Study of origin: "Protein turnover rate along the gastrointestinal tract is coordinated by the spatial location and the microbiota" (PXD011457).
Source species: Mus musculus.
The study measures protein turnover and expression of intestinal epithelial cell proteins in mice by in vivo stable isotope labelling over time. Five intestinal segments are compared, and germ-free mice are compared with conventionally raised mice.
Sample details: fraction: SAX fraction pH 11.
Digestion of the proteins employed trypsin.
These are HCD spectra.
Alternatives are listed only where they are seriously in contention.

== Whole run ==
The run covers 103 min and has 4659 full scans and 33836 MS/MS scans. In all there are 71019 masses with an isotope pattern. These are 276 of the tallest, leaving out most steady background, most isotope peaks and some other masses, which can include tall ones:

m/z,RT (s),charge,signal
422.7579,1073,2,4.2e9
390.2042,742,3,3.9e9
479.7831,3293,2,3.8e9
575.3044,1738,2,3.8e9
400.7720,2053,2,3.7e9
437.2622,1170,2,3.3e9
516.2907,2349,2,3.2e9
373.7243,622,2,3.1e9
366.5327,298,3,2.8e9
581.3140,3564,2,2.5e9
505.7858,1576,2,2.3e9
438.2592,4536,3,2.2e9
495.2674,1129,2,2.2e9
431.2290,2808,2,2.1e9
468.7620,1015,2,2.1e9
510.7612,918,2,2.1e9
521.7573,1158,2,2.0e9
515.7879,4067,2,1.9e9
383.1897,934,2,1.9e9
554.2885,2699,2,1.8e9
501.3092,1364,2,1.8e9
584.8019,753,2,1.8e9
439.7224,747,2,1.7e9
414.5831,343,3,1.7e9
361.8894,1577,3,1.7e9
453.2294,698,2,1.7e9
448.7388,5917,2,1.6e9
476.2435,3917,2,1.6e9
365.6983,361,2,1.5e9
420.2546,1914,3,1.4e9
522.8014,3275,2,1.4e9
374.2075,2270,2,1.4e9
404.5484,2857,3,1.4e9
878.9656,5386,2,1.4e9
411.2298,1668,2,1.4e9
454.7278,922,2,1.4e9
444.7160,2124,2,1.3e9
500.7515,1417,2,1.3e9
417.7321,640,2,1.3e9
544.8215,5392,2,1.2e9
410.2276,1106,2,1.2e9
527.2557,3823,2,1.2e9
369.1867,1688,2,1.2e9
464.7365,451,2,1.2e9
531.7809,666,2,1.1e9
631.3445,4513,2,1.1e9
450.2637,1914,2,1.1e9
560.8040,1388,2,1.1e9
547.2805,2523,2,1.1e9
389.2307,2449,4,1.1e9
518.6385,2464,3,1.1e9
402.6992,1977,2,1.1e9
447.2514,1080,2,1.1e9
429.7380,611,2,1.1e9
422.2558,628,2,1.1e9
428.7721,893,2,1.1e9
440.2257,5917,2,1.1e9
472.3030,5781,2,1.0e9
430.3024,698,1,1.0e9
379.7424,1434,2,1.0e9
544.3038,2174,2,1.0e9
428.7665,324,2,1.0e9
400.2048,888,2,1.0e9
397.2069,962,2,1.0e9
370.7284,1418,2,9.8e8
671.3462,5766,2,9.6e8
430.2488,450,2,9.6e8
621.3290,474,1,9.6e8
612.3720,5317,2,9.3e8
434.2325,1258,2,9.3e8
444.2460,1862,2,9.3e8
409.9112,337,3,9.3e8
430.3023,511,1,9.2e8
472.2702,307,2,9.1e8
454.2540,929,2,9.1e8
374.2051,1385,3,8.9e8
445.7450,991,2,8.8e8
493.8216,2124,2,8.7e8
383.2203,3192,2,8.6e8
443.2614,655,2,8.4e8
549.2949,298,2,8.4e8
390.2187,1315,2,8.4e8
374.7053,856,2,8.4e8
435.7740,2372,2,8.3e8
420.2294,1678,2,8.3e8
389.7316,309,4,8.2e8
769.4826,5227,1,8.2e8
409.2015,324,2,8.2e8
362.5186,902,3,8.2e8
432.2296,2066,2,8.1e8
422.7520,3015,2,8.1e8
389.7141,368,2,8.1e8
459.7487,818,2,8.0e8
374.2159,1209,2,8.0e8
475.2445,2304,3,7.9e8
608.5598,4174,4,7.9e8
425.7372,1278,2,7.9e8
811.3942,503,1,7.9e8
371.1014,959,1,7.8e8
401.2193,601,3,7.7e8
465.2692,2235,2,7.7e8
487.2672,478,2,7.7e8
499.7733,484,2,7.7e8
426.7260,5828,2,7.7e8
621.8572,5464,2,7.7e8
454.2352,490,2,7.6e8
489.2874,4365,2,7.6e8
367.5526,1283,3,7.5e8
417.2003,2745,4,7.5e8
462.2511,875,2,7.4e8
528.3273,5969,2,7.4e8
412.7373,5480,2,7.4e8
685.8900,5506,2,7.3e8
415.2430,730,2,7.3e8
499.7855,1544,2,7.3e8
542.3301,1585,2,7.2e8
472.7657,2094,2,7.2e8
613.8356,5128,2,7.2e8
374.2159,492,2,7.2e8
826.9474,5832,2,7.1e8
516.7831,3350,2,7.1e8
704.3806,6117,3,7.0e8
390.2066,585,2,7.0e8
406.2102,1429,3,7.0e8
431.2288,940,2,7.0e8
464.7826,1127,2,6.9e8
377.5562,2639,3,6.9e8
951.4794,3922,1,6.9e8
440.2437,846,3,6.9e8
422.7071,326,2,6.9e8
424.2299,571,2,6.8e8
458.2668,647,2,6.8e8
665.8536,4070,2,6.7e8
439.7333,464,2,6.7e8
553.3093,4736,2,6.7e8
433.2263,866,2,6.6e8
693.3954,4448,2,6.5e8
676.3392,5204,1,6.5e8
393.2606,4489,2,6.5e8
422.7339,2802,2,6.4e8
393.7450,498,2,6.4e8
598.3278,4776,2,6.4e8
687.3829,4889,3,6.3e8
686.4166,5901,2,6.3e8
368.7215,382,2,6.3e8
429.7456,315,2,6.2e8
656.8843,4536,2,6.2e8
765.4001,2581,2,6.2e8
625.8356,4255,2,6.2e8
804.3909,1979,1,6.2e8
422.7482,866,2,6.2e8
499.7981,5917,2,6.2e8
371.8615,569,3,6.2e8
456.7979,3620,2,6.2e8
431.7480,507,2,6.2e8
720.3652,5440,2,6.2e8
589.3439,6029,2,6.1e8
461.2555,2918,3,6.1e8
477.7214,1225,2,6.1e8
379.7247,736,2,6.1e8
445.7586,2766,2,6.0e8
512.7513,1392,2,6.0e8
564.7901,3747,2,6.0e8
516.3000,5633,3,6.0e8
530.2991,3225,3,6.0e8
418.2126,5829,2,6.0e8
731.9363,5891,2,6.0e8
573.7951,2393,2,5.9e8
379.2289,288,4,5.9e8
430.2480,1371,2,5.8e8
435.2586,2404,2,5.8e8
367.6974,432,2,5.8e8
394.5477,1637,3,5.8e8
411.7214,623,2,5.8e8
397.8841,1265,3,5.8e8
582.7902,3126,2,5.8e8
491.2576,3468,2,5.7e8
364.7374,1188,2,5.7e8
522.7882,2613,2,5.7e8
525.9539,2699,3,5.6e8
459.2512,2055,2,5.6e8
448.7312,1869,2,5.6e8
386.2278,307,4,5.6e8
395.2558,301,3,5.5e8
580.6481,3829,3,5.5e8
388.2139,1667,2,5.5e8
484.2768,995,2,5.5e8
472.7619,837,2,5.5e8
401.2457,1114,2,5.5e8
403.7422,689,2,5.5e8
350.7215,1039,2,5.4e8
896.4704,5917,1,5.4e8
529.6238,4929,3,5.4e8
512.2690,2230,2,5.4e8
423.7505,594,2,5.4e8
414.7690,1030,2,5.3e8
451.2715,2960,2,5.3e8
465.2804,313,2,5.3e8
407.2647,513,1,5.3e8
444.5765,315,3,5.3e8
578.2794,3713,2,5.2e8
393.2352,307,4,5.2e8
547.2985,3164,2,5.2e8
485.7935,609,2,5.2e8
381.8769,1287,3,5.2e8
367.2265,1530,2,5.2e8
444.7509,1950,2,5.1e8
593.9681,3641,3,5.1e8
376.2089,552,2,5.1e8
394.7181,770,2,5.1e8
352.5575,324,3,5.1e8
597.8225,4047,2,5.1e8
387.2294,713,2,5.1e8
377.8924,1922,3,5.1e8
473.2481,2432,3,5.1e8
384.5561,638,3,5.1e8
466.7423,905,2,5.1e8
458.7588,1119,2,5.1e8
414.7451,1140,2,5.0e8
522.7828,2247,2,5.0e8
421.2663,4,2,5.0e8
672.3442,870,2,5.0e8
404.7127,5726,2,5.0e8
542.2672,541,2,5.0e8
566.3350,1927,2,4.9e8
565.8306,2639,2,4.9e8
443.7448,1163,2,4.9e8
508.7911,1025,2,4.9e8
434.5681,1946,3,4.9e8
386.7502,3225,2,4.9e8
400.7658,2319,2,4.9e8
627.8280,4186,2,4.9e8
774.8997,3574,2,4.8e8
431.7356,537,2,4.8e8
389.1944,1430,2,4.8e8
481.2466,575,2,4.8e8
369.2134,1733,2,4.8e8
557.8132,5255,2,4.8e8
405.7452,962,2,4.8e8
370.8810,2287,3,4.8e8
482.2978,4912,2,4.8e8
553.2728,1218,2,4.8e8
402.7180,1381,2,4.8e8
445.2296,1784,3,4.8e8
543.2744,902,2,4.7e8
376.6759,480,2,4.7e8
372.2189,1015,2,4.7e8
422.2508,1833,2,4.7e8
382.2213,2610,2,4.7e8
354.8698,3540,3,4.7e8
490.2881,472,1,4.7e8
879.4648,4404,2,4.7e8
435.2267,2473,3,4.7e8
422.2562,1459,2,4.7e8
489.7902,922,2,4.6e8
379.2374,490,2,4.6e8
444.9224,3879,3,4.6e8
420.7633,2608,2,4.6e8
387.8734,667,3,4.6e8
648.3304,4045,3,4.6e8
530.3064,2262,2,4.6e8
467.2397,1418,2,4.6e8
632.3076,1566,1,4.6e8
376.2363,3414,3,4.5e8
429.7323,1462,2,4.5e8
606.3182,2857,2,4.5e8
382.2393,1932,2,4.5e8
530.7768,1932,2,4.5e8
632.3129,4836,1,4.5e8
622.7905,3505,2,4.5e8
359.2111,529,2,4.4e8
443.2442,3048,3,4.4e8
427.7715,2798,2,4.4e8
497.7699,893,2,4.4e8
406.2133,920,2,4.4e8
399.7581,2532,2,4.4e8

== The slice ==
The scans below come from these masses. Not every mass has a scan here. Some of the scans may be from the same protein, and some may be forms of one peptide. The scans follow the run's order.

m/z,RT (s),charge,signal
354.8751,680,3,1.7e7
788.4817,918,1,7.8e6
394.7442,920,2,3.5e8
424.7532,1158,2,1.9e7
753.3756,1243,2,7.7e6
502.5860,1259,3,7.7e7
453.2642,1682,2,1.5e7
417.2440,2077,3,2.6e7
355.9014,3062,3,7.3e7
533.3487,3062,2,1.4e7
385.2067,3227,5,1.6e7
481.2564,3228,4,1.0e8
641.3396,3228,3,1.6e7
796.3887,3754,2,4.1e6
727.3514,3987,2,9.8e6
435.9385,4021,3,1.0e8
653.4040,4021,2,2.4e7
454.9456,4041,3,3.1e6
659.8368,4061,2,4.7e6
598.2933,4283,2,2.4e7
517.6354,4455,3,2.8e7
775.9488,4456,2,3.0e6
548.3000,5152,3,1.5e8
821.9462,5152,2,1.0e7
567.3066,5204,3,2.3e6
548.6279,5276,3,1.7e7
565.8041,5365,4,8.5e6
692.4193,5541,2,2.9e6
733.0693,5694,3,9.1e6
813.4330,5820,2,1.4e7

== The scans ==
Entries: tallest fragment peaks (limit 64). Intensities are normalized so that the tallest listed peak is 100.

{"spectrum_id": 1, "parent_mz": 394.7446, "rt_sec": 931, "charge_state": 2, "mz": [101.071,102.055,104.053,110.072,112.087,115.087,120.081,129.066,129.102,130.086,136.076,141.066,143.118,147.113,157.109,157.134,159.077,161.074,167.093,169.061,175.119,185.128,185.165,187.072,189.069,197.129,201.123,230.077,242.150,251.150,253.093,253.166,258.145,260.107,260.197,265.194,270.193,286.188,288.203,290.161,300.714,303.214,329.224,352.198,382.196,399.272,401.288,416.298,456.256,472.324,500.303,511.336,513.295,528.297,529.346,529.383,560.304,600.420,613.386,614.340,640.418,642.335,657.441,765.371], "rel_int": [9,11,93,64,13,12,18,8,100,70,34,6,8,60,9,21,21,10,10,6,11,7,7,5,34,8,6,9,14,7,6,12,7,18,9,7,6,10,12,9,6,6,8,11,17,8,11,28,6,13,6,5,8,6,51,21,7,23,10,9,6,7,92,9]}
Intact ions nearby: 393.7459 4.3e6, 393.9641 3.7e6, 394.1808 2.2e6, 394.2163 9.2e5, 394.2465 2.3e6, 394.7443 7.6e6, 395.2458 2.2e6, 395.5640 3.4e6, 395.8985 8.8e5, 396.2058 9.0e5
Possible sequences:
#1 MGAILRK [99%]
Assigned peaks:
y1	147.113
y2	303.214
y3	416.298
y4	529.383
y4^2	265.194
y5	600.420
y5^2	300.714
y6	657.441
y6^2	329.224
b2	189.069
b3	260.107
y1-H2O	129.102
y1-NH3	130.086
y2-NH3	286.188
y3-NH3	399.272
y6-NH3	640.418
a2	161.074
internal-GA-CO	101.071
internal-GA	129.066
internal-AI-CO	157.134
internal-AI	185.128
internal-GAI	242.150
internal-LR	270.193
immonium M	104.053
immonium R-NH3	112.087

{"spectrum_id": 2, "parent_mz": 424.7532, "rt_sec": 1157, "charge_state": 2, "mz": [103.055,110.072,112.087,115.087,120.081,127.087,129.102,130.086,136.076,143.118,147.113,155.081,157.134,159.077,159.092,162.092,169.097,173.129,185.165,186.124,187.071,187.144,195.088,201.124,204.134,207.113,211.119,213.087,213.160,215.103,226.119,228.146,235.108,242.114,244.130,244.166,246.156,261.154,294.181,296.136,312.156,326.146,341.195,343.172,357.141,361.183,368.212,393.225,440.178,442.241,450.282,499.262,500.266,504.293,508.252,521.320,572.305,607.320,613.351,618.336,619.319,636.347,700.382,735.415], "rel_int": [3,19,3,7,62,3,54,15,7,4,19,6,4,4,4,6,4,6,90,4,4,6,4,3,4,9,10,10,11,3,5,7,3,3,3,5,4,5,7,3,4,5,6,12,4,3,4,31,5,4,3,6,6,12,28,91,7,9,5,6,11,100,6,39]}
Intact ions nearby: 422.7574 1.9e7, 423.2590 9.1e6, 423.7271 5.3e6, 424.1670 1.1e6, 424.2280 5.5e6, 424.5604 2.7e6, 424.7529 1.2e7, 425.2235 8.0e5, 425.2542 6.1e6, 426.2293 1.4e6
Possible sequences:
#1 IVDARFK [99%]
Assigned peaks:
y1	147.113
y2	294.181
y3	450.282
y4	521.320
y5	636.347
y6	735.415
y6^2	368.212
b2	213.160
y1-H2O	129.102
y1-NH3	130.086
y4-NH3	504.293
y5-H2O	618.336
y5-NH3	619.319
a2	185.165
internal-DA-CO	159.077
internal-DA	187.071
internal-VD	215.103
internal-AR	228.146
internal-DAR	343.172
internal-VDAR	442.241
immonium R-NH3	112.087
immonium F	120.081

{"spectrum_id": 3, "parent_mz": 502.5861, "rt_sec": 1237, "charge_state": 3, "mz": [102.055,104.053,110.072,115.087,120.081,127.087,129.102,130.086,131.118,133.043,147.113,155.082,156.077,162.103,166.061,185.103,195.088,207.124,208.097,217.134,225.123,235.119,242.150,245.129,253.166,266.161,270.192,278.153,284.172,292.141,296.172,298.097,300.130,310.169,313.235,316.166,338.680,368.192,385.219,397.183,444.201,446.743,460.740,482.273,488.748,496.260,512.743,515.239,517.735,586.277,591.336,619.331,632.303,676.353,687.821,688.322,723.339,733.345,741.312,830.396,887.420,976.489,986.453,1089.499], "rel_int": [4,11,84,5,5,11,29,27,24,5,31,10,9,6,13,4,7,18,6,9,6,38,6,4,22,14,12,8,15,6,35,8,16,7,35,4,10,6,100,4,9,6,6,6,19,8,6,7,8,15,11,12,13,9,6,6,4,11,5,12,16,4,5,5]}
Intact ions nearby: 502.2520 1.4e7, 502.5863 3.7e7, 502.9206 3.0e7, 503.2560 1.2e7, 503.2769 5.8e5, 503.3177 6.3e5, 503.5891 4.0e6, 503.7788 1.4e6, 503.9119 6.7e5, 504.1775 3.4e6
Possible sequences:
#1 IRDPHGPFAAC(cam)HK [99%]
Assigned peaks:
y1	147.113
y2	284.172
y3	444.201
y4	515.239
y5	586.277
y6	733.345
y7	830.396
y8	887.420
y9^2	512.743
b2	270.192
b3	385.219
b4	482.273
b5	619.331
b5^2	310.169
b6	676.353
b6^2	338.680
b8^2	460.740
b9^2	496.260
y1-H2O	129.102
y1-NH3	130.086
y2-H2O	266.161
y12-H2O^2	687.821
y12-NH3^2	688.322
b2-NH3	253.166
b2-NH3^2	127.087
b3-NH3	368.192
a5	591.336
internal-GP	155.082
internal-HG	195.088
internal-PH-CO	207.124
internal-PF-CO	217.134
internal-PH	235.119
internal-PF	245.129
internal-PHG	292.141
internal-C(cam)H	298.097
internal-PFA	316.166
immonium H	110.072
immonium F	120.081
immonium C(cam)	133.043

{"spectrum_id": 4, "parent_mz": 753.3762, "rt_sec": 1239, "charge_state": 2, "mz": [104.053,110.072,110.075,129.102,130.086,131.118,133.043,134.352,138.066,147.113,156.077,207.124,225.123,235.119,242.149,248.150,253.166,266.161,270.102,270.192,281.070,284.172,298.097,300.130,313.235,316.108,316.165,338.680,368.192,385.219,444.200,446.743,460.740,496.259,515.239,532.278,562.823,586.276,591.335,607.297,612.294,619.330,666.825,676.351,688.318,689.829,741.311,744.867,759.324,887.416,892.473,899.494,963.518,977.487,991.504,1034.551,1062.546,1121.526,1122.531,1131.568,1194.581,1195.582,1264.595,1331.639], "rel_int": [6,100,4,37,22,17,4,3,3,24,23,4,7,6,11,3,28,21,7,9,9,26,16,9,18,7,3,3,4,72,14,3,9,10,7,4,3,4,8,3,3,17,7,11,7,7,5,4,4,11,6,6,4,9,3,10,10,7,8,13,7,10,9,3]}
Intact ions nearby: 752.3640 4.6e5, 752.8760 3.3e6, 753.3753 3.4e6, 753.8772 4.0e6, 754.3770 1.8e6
The same neutral mass as scan 3, in a different charge state and at about the same time. The peaks in common include scan 3's b8^2, b9^2, y1, y2, y3, y4, y5 and y8.
Possible sequences:
#1 IRDPHGPFAAC(cam)HK [99%]
Assigned peaks:
y1	147.113
y2	284.172
y3	444.200
y4	515.239
y5	586.276
y8	887.416
y10	1121.526
b2	270.192
b3	385.219
b5	619.330
b6	676.351
b6^2	338.680
b8^2	460.740
b9	991.504
b9^2	496.259
b10	1062.546
y1-H2O	129.102
y1-NH3	130.086
y2-H2O	266.161
y12-NH3^2	688.318
b2-NH3	253.166
b3-NH3	368.192
a5	591.335
a9	963.518
a10	1034.551
p-NH3^2	744.867
internal-PH-CO	207.124
internal-PH	235.119
internal-C(cam)H-CO	270.102
internal-C(cam)H	298.097
internal-PFA	316.165
internal-PHGPFA	607.297
immonium H	110.072
immonium C(cam)	133.043
y10 iso1	1122.531

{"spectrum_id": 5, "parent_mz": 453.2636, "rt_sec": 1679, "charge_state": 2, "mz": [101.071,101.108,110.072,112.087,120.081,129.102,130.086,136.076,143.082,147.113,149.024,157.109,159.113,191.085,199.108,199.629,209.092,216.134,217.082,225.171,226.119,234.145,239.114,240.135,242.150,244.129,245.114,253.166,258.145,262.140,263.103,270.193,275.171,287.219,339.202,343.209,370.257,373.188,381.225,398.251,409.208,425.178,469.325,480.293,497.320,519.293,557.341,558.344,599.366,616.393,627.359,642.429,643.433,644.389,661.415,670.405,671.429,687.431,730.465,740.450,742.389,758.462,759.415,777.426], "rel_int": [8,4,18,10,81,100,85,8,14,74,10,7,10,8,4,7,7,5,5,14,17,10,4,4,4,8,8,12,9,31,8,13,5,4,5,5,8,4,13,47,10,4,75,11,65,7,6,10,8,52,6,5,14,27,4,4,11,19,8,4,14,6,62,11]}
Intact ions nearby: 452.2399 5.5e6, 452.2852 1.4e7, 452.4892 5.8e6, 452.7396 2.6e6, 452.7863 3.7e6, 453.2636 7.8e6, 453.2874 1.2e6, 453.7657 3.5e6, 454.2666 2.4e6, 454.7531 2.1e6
Possible sequences:
#1 RLQVFDK [99%]
Assigned peaks:
y1	147.113
y2	262.140
y3	409.208
b2	270.193
b3	398.251
b4	497.320
b5	644.389
b6	759.415
y1-H2O	129.102
y1-NH3	130.086
y2-H2O	244.129
y2-NH3	245.114
b2-NH3	253.166
b3-NH3	381.225
b4-NH3	480.293
b5-NH3	627.359
b6-NH3	742.389
a3	370.257
a4	469.325
a5	616.393
internal-LQ	242.150
internal-FD	263.103
immonium Q	101.071
immonium K	101.108
immonium R-NH3	112.087
immonium F	120.081

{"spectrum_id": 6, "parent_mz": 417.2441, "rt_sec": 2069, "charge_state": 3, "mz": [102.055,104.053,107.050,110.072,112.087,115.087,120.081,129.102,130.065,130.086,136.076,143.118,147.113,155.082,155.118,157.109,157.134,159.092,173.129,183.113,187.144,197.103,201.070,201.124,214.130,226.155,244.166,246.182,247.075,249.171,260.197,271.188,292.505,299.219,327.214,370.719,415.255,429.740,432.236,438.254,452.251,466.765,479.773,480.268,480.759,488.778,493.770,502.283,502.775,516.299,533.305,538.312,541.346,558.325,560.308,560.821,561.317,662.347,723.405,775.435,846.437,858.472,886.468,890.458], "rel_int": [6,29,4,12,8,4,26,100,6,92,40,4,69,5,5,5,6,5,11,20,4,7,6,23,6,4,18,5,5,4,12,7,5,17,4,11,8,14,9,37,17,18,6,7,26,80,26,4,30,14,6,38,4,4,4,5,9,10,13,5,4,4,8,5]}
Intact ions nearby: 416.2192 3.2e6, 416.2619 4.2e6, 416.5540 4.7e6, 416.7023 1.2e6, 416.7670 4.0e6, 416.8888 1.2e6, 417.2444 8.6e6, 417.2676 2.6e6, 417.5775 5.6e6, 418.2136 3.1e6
Possible sequences:
#1 LARRWGYTVK [99%]
Assigned peaks:
y1	147.113
y2	246.182
y8^2	533.305
b4^2	249.171
b6^2	370.719
b7^2	452.251
b8^2	502.775
y1-H2O	129.102
y1-NH3	130.086
y9-NH3^2	560.308
b6-NH3	723.405
b7-NH3	886.468
b8-H2O^2	493.770
a2	157.134
immonium R-NH3	112.087
immonium Y	136.076
immonium W	159.092

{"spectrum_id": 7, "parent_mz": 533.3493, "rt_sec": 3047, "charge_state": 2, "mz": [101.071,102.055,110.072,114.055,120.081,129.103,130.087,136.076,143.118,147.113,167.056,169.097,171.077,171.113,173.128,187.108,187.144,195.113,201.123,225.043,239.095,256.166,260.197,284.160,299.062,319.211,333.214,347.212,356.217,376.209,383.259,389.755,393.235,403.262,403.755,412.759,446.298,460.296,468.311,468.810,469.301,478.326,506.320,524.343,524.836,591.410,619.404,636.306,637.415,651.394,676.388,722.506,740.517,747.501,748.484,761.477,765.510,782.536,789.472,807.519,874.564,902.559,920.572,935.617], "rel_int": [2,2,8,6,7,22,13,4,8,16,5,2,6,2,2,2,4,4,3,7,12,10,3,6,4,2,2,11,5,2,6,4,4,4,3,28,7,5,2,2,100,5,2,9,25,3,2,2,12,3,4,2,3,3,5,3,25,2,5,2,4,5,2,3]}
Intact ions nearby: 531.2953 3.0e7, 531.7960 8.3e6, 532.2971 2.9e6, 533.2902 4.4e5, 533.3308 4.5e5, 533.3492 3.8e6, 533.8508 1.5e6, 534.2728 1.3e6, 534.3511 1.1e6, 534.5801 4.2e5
Possible sequences:
#1 (ac)-AGLPRRIIK [99%]
Assigned peaks:
y1	147.113
y2	260.197
y6	782.536
b1	114.055
b2	171.077
b3	284.160
b6^2	347.212
b7^2	403.755
b8^2	460.296
y1-H2O	129.103
y1-NH3	130.087
y6-NH3	765.510
y6-NH3^2	383.259
y8-NH3	935.617
y8-NH3^2	468.311
b6-NH3	676.388
b7-NH3	789.472
b8-NH3	902.559
a3	256.166
p-H2O^2	524.343
p-NH3^2	524.836
y8-NH3^2 iso1	468.810

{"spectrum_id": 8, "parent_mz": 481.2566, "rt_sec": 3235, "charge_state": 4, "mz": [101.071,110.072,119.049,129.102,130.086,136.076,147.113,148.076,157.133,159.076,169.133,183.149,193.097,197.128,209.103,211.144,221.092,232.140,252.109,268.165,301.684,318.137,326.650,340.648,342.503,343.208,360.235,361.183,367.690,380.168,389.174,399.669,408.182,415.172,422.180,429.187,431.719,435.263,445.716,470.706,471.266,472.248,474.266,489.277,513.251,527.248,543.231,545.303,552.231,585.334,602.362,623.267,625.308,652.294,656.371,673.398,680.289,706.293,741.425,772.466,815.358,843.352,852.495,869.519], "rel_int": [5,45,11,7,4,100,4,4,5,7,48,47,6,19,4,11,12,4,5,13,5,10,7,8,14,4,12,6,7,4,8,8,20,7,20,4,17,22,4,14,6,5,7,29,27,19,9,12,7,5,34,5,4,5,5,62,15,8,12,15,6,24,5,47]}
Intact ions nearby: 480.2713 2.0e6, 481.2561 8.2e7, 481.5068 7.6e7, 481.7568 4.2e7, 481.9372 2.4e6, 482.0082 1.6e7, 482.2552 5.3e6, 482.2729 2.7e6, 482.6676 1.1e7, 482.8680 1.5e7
Possible sequences:
#1 YGAHNYHPLPVALERGK [99%]
Assigned peaks:
y1	147.113
y3	360.235
y4	489.277
y5	602.362
y5^2	301.684
y6	673.398
y7	772.466
y8	869.519
y8^2	435.263
b2	221.092
b4	429.187
b5	543.231
b6	706.293
b7	843.352
b7^2	422.180
b8^2	470.706
b9^2	527.248
b11^2	625.308
y1-H2O	129.102
y1-NH3	130.086
y3-NH3	343.208
y4-H2O	471.266
y4-NH3	472.248
y5-NH3	585.334
y6-NH3	656.371
y8-NH3	852.495
a2	193.097
a7	815.358
internal-PV-CO	169.133
internal-PL-CO	183.149
internal-PV	197.128
internal-AH	209.103
internal-PL	211.144
internal-HN	252.109
internal-PVA	268.165
internal-GAHN	380.168
internal-HNY	415.172
internal-HNYH	552.231
immonium H	110.072
immonium Y	136.076

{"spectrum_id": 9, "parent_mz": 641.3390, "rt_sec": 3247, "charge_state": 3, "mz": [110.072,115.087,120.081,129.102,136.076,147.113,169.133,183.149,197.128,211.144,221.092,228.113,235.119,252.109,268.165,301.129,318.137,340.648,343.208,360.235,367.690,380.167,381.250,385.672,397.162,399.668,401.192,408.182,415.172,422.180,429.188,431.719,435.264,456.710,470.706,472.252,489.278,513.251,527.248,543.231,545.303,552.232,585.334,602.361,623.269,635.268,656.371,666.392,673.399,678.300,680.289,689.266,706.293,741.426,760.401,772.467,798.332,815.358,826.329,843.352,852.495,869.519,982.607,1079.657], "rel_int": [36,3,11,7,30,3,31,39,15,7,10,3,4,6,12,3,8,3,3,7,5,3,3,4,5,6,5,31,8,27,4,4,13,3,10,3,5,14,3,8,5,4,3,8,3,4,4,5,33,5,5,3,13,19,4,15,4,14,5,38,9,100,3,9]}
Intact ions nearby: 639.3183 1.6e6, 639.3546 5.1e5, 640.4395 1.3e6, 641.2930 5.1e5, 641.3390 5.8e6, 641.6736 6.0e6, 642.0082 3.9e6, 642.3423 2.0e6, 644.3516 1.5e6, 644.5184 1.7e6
The same neutral mass as scan 8, in a different charge state and at about the same time. Recurring here: scan 8's y1, y3, y4, y5, y6, y7, y8 and y8^2.
Possible sequences:
#1 YGAHNYHPLPVALERGK [99%]
Assigned peaks:
y1	147.113
y3	360.235
y4	489.278
y5	602.361
y6	673.399
y7	772.467
y8	869.519
y8^2	435.264
y9	982.607
y10	1079.657
b2	221.092
b4	429.188
b5	543.231
b6	706.293
b7	843.352
b7^2	422.180
b8^2	470.706
b9^2	527.248
y1-H2O	129.102
y3-NH3	343.208
y4-NH3	472.252
y5-NH3	585.334
y6-NH3	656.371
y8-NH3	852.495
b6-NH3	689.266
b7-NH3	826.329
a4	401.192
a6	678.300
a7	815.358
internal-PV-CO	169.133
internal-PL-CO	183.149
internal-PV	197.128
internal-PL	211.144
internal-HP	235.119
internal-HN	252.109
internal-PVA	268.165
internal-YH	301.129
internal-GAHN	380.167
internal-LPVA	381.250
internal-HNY	415.172
internal-HNYH	552.232
internal-PVALER	666.392
immonium H	110.072
immonium Y	136.076

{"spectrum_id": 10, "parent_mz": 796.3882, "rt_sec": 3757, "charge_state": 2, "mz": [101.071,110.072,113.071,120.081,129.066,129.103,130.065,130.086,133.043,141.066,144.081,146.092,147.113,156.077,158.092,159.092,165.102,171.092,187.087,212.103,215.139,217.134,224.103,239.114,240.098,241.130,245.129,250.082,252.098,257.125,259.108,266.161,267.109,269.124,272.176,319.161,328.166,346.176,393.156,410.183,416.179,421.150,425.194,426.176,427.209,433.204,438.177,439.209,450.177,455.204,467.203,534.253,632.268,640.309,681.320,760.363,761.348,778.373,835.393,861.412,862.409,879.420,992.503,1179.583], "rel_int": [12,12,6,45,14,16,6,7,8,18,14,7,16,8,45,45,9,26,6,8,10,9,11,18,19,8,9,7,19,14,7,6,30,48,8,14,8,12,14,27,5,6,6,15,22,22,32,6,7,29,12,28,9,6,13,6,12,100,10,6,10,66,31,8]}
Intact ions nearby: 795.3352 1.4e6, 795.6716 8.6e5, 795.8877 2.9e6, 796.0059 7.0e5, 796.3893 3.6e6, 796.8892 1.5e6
Possible sequences: no reliable match

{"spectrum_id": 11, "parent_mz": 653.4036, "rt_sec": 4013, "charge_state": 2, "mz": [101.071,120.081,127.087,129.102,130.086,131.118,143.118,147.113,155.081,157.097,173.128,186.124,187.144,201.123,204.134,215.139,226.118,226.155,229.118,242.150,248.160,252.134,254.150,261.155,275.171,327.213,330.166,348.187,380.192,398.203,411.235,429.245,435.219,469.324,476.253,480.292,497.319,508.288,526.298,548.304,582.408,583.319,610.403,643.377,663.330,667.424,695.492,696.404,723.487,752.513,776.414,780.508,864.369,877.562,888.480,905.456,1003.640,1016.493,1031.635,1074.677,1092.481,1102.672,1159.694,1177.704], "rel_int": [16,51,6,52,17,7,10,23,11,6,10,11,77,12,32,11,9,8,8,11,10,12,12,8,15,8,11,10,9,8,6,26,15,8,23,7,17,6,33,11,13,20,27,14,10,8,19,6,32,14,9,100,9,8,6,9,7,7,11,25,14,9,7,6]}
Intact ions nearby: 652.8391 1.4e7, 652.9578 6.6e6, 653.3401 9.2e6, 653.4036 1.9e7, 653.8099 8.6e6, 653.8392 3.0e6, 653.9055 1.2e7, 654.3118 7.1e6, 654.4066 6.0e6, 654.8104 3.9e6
Possible sequences:
#1 GIRAVLLGPPGAGK [99%]
Assigned peaks:
y1	147.113
y2	204.134
y3	275.171
y5	429.245
y6	526.298
y7	583.319
y8	696.404
b3	327.213
b5	497.319
b6	610.403
b7	723.487
b8	780.508
b9	877.562
b11	1031.635
b12	1102.672
b13	1159.694
y1-H2O	129.102
y1-NH3	130.086
y2-H2O	186.124
b5-NH3	480.292
a2	143.118
a5	469.324
a6	582.408
a7	695.492
a8	752.513
a11	1003.640
a12	1074.677
internal-PGA	226.118
internal-GPP	252.134
internal-PPGAG	380.192
Likely interfering peptide: ASLQELDLSSNK, 2+, precursor 652.84. Ions: y2 261.155, y3 348.187, y4 435.219, y5 548.304, y6 663.330, y7 776.414, y8 905.456

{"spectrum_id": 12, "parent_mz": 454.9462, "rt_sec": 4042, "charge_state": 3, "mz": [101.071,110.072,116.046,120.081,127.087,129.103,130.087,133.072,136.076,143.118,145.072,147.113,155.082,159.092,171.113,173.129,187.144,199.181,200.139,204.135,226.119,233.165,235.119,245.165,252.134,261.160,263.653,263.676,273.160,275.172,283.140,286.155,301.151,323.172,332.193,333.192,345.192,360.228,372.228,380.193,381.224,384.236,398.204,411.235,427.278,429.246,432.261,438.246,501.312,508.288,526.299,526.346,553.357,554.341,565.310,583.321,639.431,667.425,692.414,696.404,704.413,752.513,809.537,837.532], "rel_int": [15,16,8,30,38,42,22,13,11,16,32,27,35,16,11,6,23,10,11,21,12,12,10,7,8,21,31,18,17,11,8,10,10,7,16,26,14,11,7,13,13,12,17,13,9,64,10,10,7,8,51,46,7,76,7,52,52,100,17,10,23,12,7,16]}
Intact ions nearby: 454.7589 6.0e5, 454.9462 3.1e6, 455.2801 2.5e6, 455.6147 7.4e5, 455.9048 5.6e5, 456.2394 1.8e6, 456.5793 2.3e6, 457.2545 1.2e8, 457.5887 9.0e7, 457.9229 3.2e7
Compared with scan 11, this peptide measures about 57.02 Da heavier. Shared peaks include scan 11's y1, y2, y3, y5, y6, y7 and y8. Moved by the same mass: that scan's b3 to 384.236, b5 to 554.341, b6 to 667.425, b8 to 837.532.
Possible sequences:
#1 (cam)-GIRAVLLGPPGAGK [65%]
Assigned peaks:
y1	147.113
y2	204.135
y3	275.172
y4	332.193
y5	429.246
y6	526.299
y6^2	263.653
y7	583.321
y8	696.404
b3	384.236
b5	554.341
b6	667.425
b8	837.532
y1-H2O	129.103
y1-NH3	130.087
b4-NH3	438.246
a2	200.139
a5	526.346
a6	639.431
a8	809.537
internal-GP-CO	127.087
internal-AV-CO	143.118
internal-GP	155.082
internal-AV	171.113
internal-PGA	226.119
internal-GPP	252.134
internal-PGAG	283.140
internal-PPGA	323.172
internal-PPGAG	380.193

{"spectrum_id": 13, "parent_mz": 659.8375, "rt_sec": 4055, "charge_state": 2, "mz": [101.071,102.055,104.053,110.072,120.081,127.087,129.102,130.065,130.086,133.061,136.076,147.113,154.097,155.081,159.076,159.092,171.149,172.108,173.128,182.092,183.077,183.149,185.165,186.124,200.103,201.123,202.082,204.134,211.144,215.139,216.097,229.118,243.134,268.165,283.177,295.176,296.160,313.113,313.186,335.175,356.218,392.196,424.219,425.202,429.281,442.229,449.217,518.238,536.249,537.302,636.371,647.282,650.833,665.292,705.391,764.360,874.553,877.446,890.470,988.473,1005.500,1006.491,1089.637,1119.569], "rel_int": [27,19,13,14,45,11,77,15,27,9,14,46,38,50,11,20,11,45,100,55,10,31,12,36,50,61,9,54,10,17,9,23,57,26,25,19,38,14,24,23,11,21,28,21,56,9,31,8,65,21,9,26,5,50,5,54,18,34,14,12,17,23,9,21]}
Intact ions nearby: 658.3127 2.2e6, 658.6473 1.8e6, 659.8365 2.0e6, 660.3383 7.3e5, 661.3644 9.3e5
Possible sequences:
#1 QAIELVESGGMGK [99%]
Assigned peaks:
y1	147.113
y2	204.134
y3	335.175
y4	392.196
y5	449.217
y6	536.249
y7	665.292
y8	764.360
y9	877.446
y10	1006.491
y11	1119.569
b2	200.103
b3	313.186
b4	442.229
y1-H2O	129.102
y1-NH3	130.086
y2-H2O	186.124
y6-H2O	518.238
y7-H2O	647.282
y10-H2O	988.473
b2-H2O	182.092
b2-NH3	183.077
b3-H2O	295.176
b3-NH3	296.160
b4-H2O	424.219
b4-NH3	425.202
b5-H2O	537.302
b6-H2O	636.371
a1	101.071
a2	172.108
p-H2O^2	650.833
internal-VE-CO	201.123
internal-SGG	202.082
internal-IE-CO	215.139
internal-VE	229.118
internal-IE	243.134
internal-IEL	356.218
immonium E	102.055
immonium M	104.053

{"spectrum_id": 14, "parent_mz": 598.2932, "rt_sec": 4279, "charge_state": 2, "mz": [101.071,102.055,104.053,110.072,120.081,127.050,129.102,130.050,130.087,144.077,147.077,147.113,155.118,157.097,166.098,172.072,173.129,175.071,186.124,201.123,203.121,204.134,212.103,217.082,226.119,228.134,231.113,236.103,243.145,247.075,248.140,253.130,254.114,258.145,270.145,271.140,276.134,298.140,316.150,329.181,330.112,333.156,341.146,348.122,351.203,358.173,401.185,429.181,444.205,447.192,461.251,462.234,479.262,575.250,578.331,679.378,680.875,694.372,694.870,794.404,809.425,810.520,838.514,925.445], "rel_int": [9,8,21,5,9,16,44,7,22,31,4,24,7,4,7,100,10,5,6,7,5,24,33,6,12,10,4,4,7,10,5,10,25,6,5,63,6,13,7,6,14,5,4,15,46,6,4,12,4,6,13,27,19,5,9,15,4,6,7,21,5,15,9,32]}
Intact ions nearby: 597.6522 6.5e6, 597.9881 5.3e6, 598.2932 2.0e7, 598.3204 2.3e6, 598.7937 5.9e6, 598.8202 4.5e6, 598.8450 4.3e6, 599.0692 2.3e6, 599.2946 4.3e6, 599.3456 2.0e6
Possible sequences:
#1 NGVMDTVQFGK [99%]
Assigned peaks:
y1	147.113
y2	204.134
y3	351.203
y4	479.262
y5	578.331
y6	679.378
y7	794.404
y8	925.445
b2	172.072
b3	271.140
y1-H2O	129.102
y1-NH3	130.087
y2-H2O	186.124
y4-H2O	461.251
y4-NH3	462.234
b3-H2O	253.130
b3-NH3	254.114
a2	144.077
a3	243.145
internal-GV	157.097
internal-TV-CO	173.129
internal-TV	201.123
internal-DT	217.082
internal-VQ	228.134
internal-MD	247.075
internal-QF-CO	248.140
internal-QF	276.134
internal-DTV-H2O	298.140
internal-DTV	316.150
internal-TVQ	329.181
internal-MDT-H2O	330.112
internal-QFG	333.156
internal-MDT	348.122
internal-VMDT	447.192
immonium Q	101.071
immonium M	104.053
immonium F	120.081

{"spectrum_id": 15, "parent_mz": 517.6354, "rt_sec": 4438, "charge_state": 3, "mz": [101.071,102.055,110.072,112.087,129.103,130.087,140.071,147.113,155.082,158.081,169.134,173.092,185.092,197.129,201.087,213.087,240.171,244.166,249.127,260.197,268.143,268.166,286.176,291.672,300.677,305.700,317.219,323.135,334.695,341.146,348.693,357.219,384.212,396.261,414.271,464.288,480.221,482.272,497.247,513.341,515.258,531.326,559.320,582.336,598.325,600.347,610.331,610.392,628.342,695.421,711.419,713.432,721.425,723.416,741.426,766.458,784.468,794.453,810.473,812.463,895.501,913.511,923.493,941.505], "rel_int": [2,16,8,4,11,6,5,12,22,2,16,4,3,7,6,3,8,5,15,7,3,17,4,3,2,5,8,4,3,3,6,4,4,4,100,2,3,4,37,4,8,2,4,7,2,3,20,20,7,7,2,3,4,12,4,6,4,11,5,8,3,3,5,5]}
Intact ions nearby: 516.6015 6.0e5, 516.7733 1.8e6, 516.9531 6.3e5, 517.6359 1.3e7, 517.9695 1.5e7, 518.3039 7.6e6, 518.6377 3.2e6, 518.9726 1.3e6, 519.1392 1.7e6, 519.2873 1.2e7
Possible sequences:
#1 ETQRLLAEPVPGIK [99%]
Assigned peaks:
y1	147.113
y2	260.197
y3	317.219
y4	414.271
y5	513.341
y6	610.392
y6^2	305.700
y8	810.473
b4	515.258
b5	628.342
b6	741.426
b7	812.463
b8	941.505
y1-H2O	129.103
y1-NH3	130.087
y4-H2O	396.261
y7-H2O	721.425
b2-H2O	213.087
b3-H2O	341.146
b4-H2O	497.247
b4-H2O^2	249.127
b5-H2O	610.331
b6-H2O	723.416
b7-H2O	794.453
b8-H2O	923.493
a1	102.055
a5	600.347
a6	713.432
a7	784.468
a8	913.511
internal-PG	155.082
internal-PV-CO	169.134
internal-AE-CO	173.092
internal-PV	197.129
internal-AE	201.087
internal-PGI	268.166
internal-PVPGI	464.288
immonium Q	101.071
immonium R-NH3	112.087

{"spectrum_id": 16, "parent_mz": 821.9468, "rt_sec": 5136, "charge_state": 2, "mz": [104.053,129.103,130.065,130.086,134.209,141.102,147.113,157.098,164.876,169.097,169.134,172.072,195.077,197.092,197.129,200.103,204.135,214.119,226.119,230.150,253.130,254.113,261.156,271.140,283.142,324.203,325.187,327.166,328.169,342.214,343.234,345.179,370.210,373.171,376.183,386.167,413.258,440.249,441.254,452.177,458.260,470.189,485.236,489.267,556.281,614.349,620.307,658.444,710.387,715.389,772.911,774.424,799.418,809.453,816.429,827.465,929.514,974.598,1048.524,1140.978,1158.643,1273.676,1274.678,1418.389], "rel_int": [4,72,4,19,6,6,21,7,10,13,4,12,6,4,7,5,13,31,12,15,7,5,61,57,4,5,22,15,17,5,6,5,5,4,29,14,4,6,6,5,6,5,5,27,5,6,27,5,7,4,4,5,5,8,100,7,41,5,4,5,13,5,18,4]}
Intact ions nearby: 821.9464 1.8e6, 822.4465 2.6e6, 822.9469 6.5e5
Possible sequences:
#1 VNGVDTKLPVMLDGGK [99%]
Assigned peaks:
y1	147.113
y2	204.135
y3	261.156
y4	376.183
y5	489.267
y6	620.307
y8	816.429
y9	929.514
y12	1273.676
y14^2	715.389
b2	214.119
b3	271.140
b4	370.210
b5	485.236
b8	827.465
y1-H2O	129.103
y1-NH3	130.086
b2-NH3	197.092
b3-H2O	253.130
b3-NH3	254.113
b8-H2O	809.453
a4	342.214
internal-GV	157.098
internal-PV-CO	169.134
internal-NG	172.072
internal-PV	197.129
internal-TK	230.150
internal-DTK-H2O	327.166
internal-PVM	328.169
internal-TKL	343.234
internal-DTK	345.179
internal-GVDT	373.171
internal-NGVD	386.167
internal-LPVM	441.254
internal-DTKL	458.260
internal-PVMLD	556.281
immonium M	104.053

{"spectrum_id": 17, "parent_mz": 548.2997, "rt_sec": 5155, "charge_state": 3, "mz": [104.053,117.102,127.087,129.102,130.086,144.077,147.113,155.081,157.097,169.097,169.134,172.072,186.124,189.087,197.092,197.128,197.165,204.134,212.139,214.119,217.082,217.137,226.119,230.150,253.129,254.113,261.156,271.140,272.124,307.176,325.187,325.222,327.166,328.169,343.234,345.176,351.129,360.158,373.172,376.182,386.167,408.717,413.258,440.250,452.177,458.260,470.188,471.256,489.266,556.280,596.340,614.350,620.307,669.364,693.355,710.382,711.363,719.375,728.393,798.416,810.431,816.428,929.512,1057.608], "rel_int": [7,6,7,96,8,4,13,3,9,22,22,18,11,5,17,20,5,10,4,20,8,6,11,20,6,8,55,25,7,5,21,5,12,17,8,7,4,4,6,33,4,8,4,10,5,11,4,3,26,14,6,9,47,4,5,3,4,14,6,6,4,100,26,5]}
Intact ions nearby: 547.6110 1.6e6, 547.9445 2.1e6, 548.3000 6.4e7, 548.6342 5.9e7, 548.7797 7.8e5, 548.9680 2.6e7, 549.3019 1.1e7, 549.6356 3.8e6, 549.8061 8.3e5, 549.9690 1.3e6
Same neutral mass as scan 16, at another charge and at about the same time. The peaks in common include scan 16's y1, y2, y3, y4, y5, y6, y8 and y9.
Possible sequences:
#1 VNGVDTKLPVMLDGGK [99%]
Assigned peaks:
y1	147.113
y2	204.134
y3	261.156
y4	376.182
y5	489.266
y6	620.307
y7	719.375
y8	816.428
y8^2	408.717
y9	929.512
y10	1057.608
b2	214.119
b3	271.140
y1-H2O	129.102
y1-NH3	130.086
y5-H2O	471.256
y8-H2O	798.416
b2-NH3	197.092
b3-H2O	253.129
b3-NH3	254.113
b8-NH3	810.431
a2	186.124
internal-NG-CO	144.077
internal-GV	157.097
internal-PV-CO	169.134
internal-NG	172.072
internal-DT-CO	189.087
internal-PV	197.128
internal-TK-H2O	212.139
internal-DT	217.082
internal-TK	230.150
internal-GVD	272.124
internal-TKL-H2O	325.222
internal-DTK-H2O	327.166
internal-PVM	328.169
internal-TKL	343.234
internal-DTK	345.176
internal-MLD	360.158
internal-GVDT	373.172
internal-NGVD	386.167
internal-DTKL	458.260
internal-PVMLD	556.280
immonium M	104.053

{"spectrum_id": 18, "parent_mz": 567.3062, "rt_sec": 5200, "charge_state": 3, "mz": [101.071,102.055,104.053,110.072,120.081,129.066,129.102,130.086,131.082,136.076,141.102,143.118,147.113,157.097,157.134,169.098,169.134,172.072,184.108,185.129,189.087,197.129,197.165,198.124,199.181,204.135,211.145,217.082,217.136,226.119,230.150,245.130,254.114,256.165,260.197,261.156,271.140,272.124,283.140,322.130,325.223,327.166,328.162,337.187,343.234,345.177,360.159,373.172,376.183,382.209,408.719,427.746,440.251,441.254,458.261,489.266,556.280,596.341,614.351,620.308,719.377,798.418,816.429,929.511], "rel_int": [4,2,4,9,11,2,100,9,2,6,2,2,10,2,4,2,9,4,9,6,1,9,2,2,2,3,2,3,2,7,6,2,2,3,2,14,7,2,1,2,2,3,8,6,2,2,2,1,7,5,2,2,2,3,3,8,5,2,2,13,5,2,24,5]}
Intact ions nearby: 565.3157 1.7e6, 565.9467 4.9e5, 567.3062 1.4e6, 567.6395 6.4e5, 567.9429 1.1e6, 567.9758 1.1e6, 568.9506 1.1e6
Compared with scan 16, the neutral mass is about 57.02 Da heavier. Recurring here: scan 16's y1, y2, y3, y4, y5, y6, y8 and y9. Moved by the same mass: that scan's b2 to 271.140, b3 to 328.162.
Possible sequences:
#1 (cam)-VNGVDTKLPVMLDGGK [90%]
Assigned peaks:
y1	147.113
y2	204.135
y3	261.156
y3^2	131.082
y4	376.183
y5	489.266
y6	620.308
y7	719.377
y8	816.429
y8^2	408.719
y9	929.511
b1	157.097
b2	271.140
b3	328.162
y1-NH3	130.086
y8-H2O	798.418
b2-NH3	254.114
a1	129.102
internal-PV-CO	169.134
internal-NG	172.072
internal-DT-CO	189.087
internal-PV	197.129
internal-LP	211.145
internal-DT	217.082
internal-ML-CO	217.136
internal-TK	230.150
internal-ML	245.130
internal-GVD	272.124
internal-TKL-H2O	325.223
internal-DTK-H2O	327.166
internal-TKL	343.234
internal-DTK	345.177
internal-MLD	360.159
internal-GVDT	373.172
internal-LPVM	441.254
internal-DTKL	458.261
internal-PVMLD	556.280
immonium M	104.053

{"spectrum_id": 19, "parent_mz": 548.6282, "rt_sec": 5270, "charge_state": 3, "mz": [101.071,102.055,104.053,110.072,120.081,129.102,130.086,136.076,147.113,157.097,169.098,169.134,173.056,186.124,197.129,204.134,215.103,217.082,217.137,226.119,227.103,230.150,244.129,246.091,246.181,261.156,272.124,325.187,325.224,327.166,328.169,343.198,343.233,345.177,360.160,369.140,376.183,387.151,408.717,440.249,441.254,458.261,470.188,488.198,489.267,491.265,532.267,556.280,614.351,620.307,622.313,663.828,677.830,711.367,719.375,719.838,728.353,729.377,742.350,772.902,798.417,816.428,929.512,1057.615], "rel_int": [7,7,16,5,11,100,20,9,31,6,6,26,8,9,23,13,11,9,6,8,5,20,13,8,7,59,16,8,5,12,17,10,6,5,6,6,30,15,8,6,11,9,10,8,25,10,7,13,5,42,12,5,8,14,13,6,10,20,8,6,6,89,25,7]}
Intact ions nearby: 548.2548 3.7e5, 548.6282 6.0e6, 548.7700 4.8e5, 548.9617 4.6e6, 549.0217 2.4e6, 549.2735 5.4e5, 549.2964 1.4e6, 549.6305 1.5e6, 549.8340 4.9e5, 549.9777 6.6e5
Against scan 16, the neutral mass is about 0.98 Da heavier. The peaks in common include that scan's y1, y2, y3, y4, y5, y6, y8 and y9. Shifted by that mass: scan 16's b2 to 215.103, b3 to 272.124.
Possible sequences:
#1 VN(deam)GVDTKLPVMLDGGK [99%]
Assigned peaks:
y1	147.113
y2	204.134
y3	261.156
y4	376.183
y5	489.267
y6	620.307
y7	719.375
y8	816.428
y8^2	408.717
y9	929.512
y10	1057.615
y15^2	772.902
b2	215.103
b3	272.124
y1-H2O	129.102
y1-NH3	130.086
y2-H2O	186.124
y8-H2O	798.417
a3	244.129
internal-GV	157.097
internal-PV-CO	169.134
internal-N(deam)G	173.056
internal-PV	197.129
internal-DT	217.082
internal-TK	230.150
internal-TKL-H2O	325.224
internal-DTK-H2O	327.166
internal-PVM	328.169
internal-TKL	343.233
internal-DTK	345.177
internal-MLD	360.160
internal-N(deam)GVD	387.151
internal-LPVM	441.254
internal-DTKL	458.261
internal-PVMLD	556.280
immonium M	104.053

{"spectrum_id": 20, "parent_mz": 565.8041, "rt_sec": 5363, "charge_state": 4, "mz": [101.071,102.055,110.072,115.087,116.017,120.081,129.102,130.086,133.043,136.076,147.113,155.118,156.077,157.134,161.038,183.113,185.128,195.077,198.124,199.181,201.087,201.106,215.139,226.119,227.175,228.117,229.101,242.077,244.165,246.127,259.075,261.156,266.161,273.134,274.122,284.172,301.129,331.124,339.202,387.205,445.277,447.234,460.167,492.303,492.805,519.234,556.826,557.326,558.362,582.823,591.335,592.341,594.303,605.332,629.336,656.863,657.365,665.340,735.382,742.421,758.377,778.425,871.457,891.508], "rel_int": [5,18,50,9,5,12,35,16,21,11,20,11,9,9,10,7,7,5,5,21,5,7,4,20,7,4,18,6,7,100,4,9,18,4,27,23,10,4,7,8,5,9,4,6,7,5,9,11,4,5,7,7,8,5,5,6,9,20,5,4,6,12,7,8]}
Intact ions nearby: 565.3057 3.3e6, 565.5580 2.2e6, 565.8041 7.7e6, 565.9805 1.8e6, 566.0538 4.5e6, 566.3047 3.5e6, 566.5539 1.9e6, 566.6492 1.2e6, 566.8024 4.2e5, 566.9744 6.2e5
Possible sequences:
#1 C(cam)LIAGERSKEPQLIAFYHK [99%]
Assigned peaks:
y1	147.113
y2	284.172
y3	447.234
y4	594.303
y5	665.340
y6	778.425
y7	891.508
b2	274.122
b3	387.205
y1-H2O	129.102
y1-NH3	130.086
y2-H2O	266.161
a1	133.043
a2	246.127
internal-IA-CO	157.134
internal-IA	185.128
internal-PQ-CO	198.124
internal-LI-CO	199.181
internal-PQ	226.119
internal-LI	227.175
internal-YH-CO	273.134
internal-YH	301.129
internal-PQL	339.202
internal-LIAF	445.277
internal-AFYH	519.234
immonium Q	101.071
immonium E	102.055
immonium H	110.072
immonium F	120.081
immonium Y	136.076

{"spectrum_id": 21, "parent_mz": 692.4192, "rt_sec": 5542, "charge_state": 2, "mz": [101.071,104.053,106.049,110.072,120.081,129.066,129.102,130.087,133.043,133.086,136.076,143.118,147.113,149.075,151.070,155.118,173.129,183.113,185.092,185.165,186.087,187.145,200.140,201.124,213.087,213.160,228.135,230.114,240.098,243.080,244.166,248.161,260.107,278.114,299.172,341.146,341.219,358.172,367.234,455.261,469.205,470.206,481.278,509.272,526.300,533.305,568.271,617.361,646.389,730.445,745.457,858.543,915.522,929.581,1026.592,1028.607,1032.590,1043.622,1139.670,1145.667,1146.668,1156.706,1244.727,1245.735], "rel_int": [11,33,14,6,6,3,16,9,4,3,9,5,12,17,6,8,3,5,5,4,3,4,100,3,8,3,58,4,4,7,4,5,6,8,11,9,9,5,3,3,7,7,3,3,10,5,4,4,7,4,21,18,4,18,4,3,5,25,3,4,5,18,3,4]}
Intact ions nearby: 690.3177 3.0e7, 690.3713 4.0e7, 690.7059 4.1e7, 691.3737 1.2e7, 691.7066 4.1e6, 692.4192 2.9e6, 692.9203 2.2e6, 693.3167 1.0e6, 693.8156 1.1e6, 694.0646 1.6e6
Possible sequences:
#1 (cam)-GLLNAIVIRETK [65%]
Assigned peaks:
y1	147.113
y2	248.161
y4	533.305
y5	646.389
y6	745.457
y7	858.543
y8	929.581
y9	1043.622
y10	1156.706
b2	228.135
b3	341.219
b4	455.261
b5	526.300
y1-H2O	129.102
y1-NH3	130.087
y9-NH3	1026.592
y10-NH3	1139.670
b5-NH3	509.272
a2	200.140
internal-IV-CO	185.165
internal-NA	186.087
internal-IV	213.160
internal-LNA	299.172

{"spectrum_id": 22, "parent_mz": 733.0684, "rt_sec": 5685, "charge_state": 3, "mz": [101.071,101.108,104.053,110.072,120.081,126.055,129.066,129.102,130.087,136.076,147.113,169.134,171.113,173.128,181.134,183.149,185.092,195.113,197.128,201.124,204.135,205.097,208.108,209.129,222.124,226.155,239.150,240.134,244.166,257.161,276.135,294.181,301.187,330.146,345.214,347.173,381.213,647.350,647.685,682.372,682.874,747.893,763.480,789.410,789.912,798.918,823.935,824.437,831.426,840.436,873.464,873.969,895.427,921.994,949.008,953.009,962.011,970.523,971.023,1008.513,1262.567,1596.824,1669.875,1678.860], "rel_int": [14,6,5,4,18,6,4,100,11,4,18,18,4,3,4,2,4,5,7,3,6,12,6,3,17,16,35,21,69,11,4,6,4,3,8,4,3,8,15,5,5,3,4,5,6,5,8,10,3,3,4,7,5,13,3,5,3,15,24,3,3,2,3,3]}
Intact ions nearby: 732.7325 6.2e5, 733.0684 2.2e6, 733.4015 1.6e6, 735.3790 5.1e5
Possible sequences:
#1 KQPPVSLLRPLC(cam)ETMTTPK via the M+1 peak [90%]
Assigned peaks:
y1	147.113
y2	244.166
y3	345.214
y14^2	823.935
y15^2	873.464
y16^2	921.994
y17^2	970.523
y17^3	647.350
b2	257.161
y1-H2O	129.102
y1-NH3	130.087
y2-H2O	226.155
y17-NH3^2	962.011
b2-H2O	239.150
b2-NH3	240.134
b2-H2O^2	120.081
a1	101.108
internal-PPV	294.181
internal-PPVS	381.213
immonium Q	101.071
immonium M	104.053
y17^3 iso1	647.685
y14^2 iso1	824.437
y15^2 iso1	873.969
y17^2 iso1	971.023

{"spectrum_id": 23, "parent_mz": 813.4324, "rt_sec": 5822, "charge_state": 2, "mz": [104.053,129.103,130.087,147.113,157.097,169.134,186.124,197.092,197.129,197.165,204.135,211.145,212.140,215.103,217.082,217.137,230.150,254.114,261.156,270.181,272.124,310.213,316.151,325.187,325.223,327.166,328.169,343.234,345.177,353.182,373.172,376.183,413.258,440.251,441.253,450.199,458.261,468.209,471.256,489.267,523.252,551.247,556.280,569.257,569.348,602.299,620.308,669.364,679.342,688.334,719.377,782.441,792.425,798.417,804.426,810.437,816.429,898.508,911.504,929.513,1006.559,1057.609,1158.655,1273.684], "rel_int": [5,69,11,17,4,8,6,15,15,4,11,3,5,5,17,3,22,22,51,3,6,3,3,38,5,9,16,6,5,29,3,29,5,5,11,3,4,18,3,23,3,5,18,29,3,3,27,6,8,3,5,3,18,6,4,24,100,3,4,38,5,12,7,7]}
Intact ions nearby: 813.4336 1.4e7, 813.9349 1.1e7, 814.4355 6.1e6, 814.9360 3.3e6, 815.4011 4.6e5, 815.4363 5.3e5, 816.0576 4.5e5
Relative to scan 17, the neutral mass is about 17.03 Da lighter. Shared peaks include that scan's y3, y4, y5, y6, y7, y8, y9 and y10. Shifted by that mass: that scan's b2 to 197.092, b3 to 254.114.
Possible sequences:
#1 VN(-nh3)GVDTKLPVMLDGGK [75%]
Assigned peaks:
y1	147.113
y2	204.135
y3	261.156
y4	376.183
y5	489.267
y6	620.308
y7	719.377
y8	816.429
y9	929.513
y10	1057.609
y11	1158.655
y12	1273.684
b2	197.092
b3	254.114
b4	353.182
b5	468.209
b6	569.257
b8	810.437
b10	1006.559
y1-H2O	129.103
y1-NH3	130.087
y2-H2O	186.124
y5-H2O	471.256
y6-H2O	602.299
y8-H2O	798.417
y9-H2O	911.504
b5-H2O	450.199
b6-H2O	551.247
b7-H2O	679.342
b8-H2O	792.425
a4	325.187
a8	782.441
p-H2O^2	804.426
internal-GV	157.097
internal-PV-CO	169.134
internal-PV	197.129
internal-LP	211.145
internal-TK-H2O	212.140
internal-VD	215.103
internal-DT	217.082
internal-TK	230.150
internal-GVD	272.124
internal-LPV	310.213
internal-VDT	316.151
internal-TKL-H2O	325.223
internal-DTK-H2O	327.166
internal-PVM	328.169
internal-TKL	343.234
internal-DTK	345.177
internal-GVDT	373.172
internal-LPVM	441.253
internal-DTKL	458.261
internal-PVMLD	556.280
immonium M	104.053

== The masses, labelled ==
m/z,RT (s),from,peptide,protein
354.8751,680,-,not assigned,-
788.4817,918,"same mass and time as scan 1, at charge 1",MGAILRK,Oat
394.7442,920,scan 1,MGAILRK,Oat
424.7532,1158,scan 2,IVDARFK,Iscu
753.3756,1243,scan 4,IRDPHGPFAAC(cam)HK,Fcgbp
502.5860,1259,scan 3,IRDPHGPFAAC(cam)HK,Fcgbp
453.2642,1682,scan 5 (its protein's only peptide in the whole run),RLQVFDK,Nhlrc3 (rests on one peptide)
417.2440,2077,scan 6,LARRWGYTVK,Oat
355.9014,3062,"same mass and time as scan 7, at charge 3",(ac)-AGLPRRIIK,Ube2n
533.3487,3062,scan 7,(ac)-AGLPRRIIK,Ube2n
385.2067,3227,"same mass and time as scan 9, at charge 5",YGAHNYHPLPVALERGK,Oat
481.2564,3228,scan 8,YGAHNYHPLPVALERGK,Oat
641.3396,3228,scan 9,YGAHNYHPLPVALERGK,Oat
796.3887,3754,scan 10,not assigned,-
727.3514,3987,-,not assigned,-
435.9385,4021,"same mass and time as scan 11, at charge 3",GIRAVLLGPPGAGK,Ak2
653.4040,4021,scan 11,GIRAVLLGPPGAGK,Ak2
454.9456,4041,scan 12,(cam)-GIRAVLLGPPGAGK (uncertain),"Ak2, if the peptide is right"
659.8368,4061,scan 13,QAIELVESGGMGK,Slc9a1
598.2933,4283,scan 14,NGVMDTVQFGK,Apool
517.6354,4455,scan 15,ETQRLLAEPVPGIK,Ube2n
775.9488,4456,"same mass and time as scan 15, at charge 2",ETQRLLAEPVPGIK,Ube2n
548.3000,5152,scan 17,VNGVDTKLPVMLDGGK,Fcgbp
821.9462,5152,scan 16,VNGVDTKLPVMLDGGK,Fcgbp
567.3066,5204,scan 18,(cam)-VNGVDTKLPVMLDGGK,Fcgbp
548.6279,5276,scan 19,VN(deam)GVDTKLPVMLDGGK,Fcgbp
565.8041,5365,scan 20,C(cam)LIAGERSKEPQLIAFYHK,Slc9a1
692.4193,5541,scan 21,(cam)-GLLNAIVIRETK (uncertain),"Oat, if the peptide is right"
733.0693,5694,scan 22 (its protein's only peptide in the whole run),KQPPVSLLRPLC(cam)ETMTTPK via the M+1 peak,Nlrp6 (rests on one peptide)
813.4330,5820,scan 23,VN(-nh3)GVDTKLPVMLDGGK (uncertain),"Fcgbp, if the peptide is right"

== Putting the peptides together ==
- Scans 1, 6, 8 and 9: 3 peptides of Ornithine aminotransferase, mitochondrial (Oat, P29758). These scans cover residues 50-66, 152-161 and 352-358 of its 439 residues. Scan 21 may belong here too.
- Scans 3, 4, 16, 17, 18 and 19: 2 peptides of Mucin-2 (Fcgbp, E9Q9C6). These scans cover residues 915-930 and 2231-2243 of its 2583 residues. Scan 23 may belong here too.
- Scans 7 and 15: 2 peptides of Ubiquitin-conjugating enzyme E2 N (Ube2n, P61089). These scans cover residues 2-24 of its 152 residues.
- Scans 13 and 20: 2 peptides of Sodium/hydrogen exchanger 1 (Slc9a1, Q61165). These scans cover residues 565-583 and 588-600 of its 820 residues.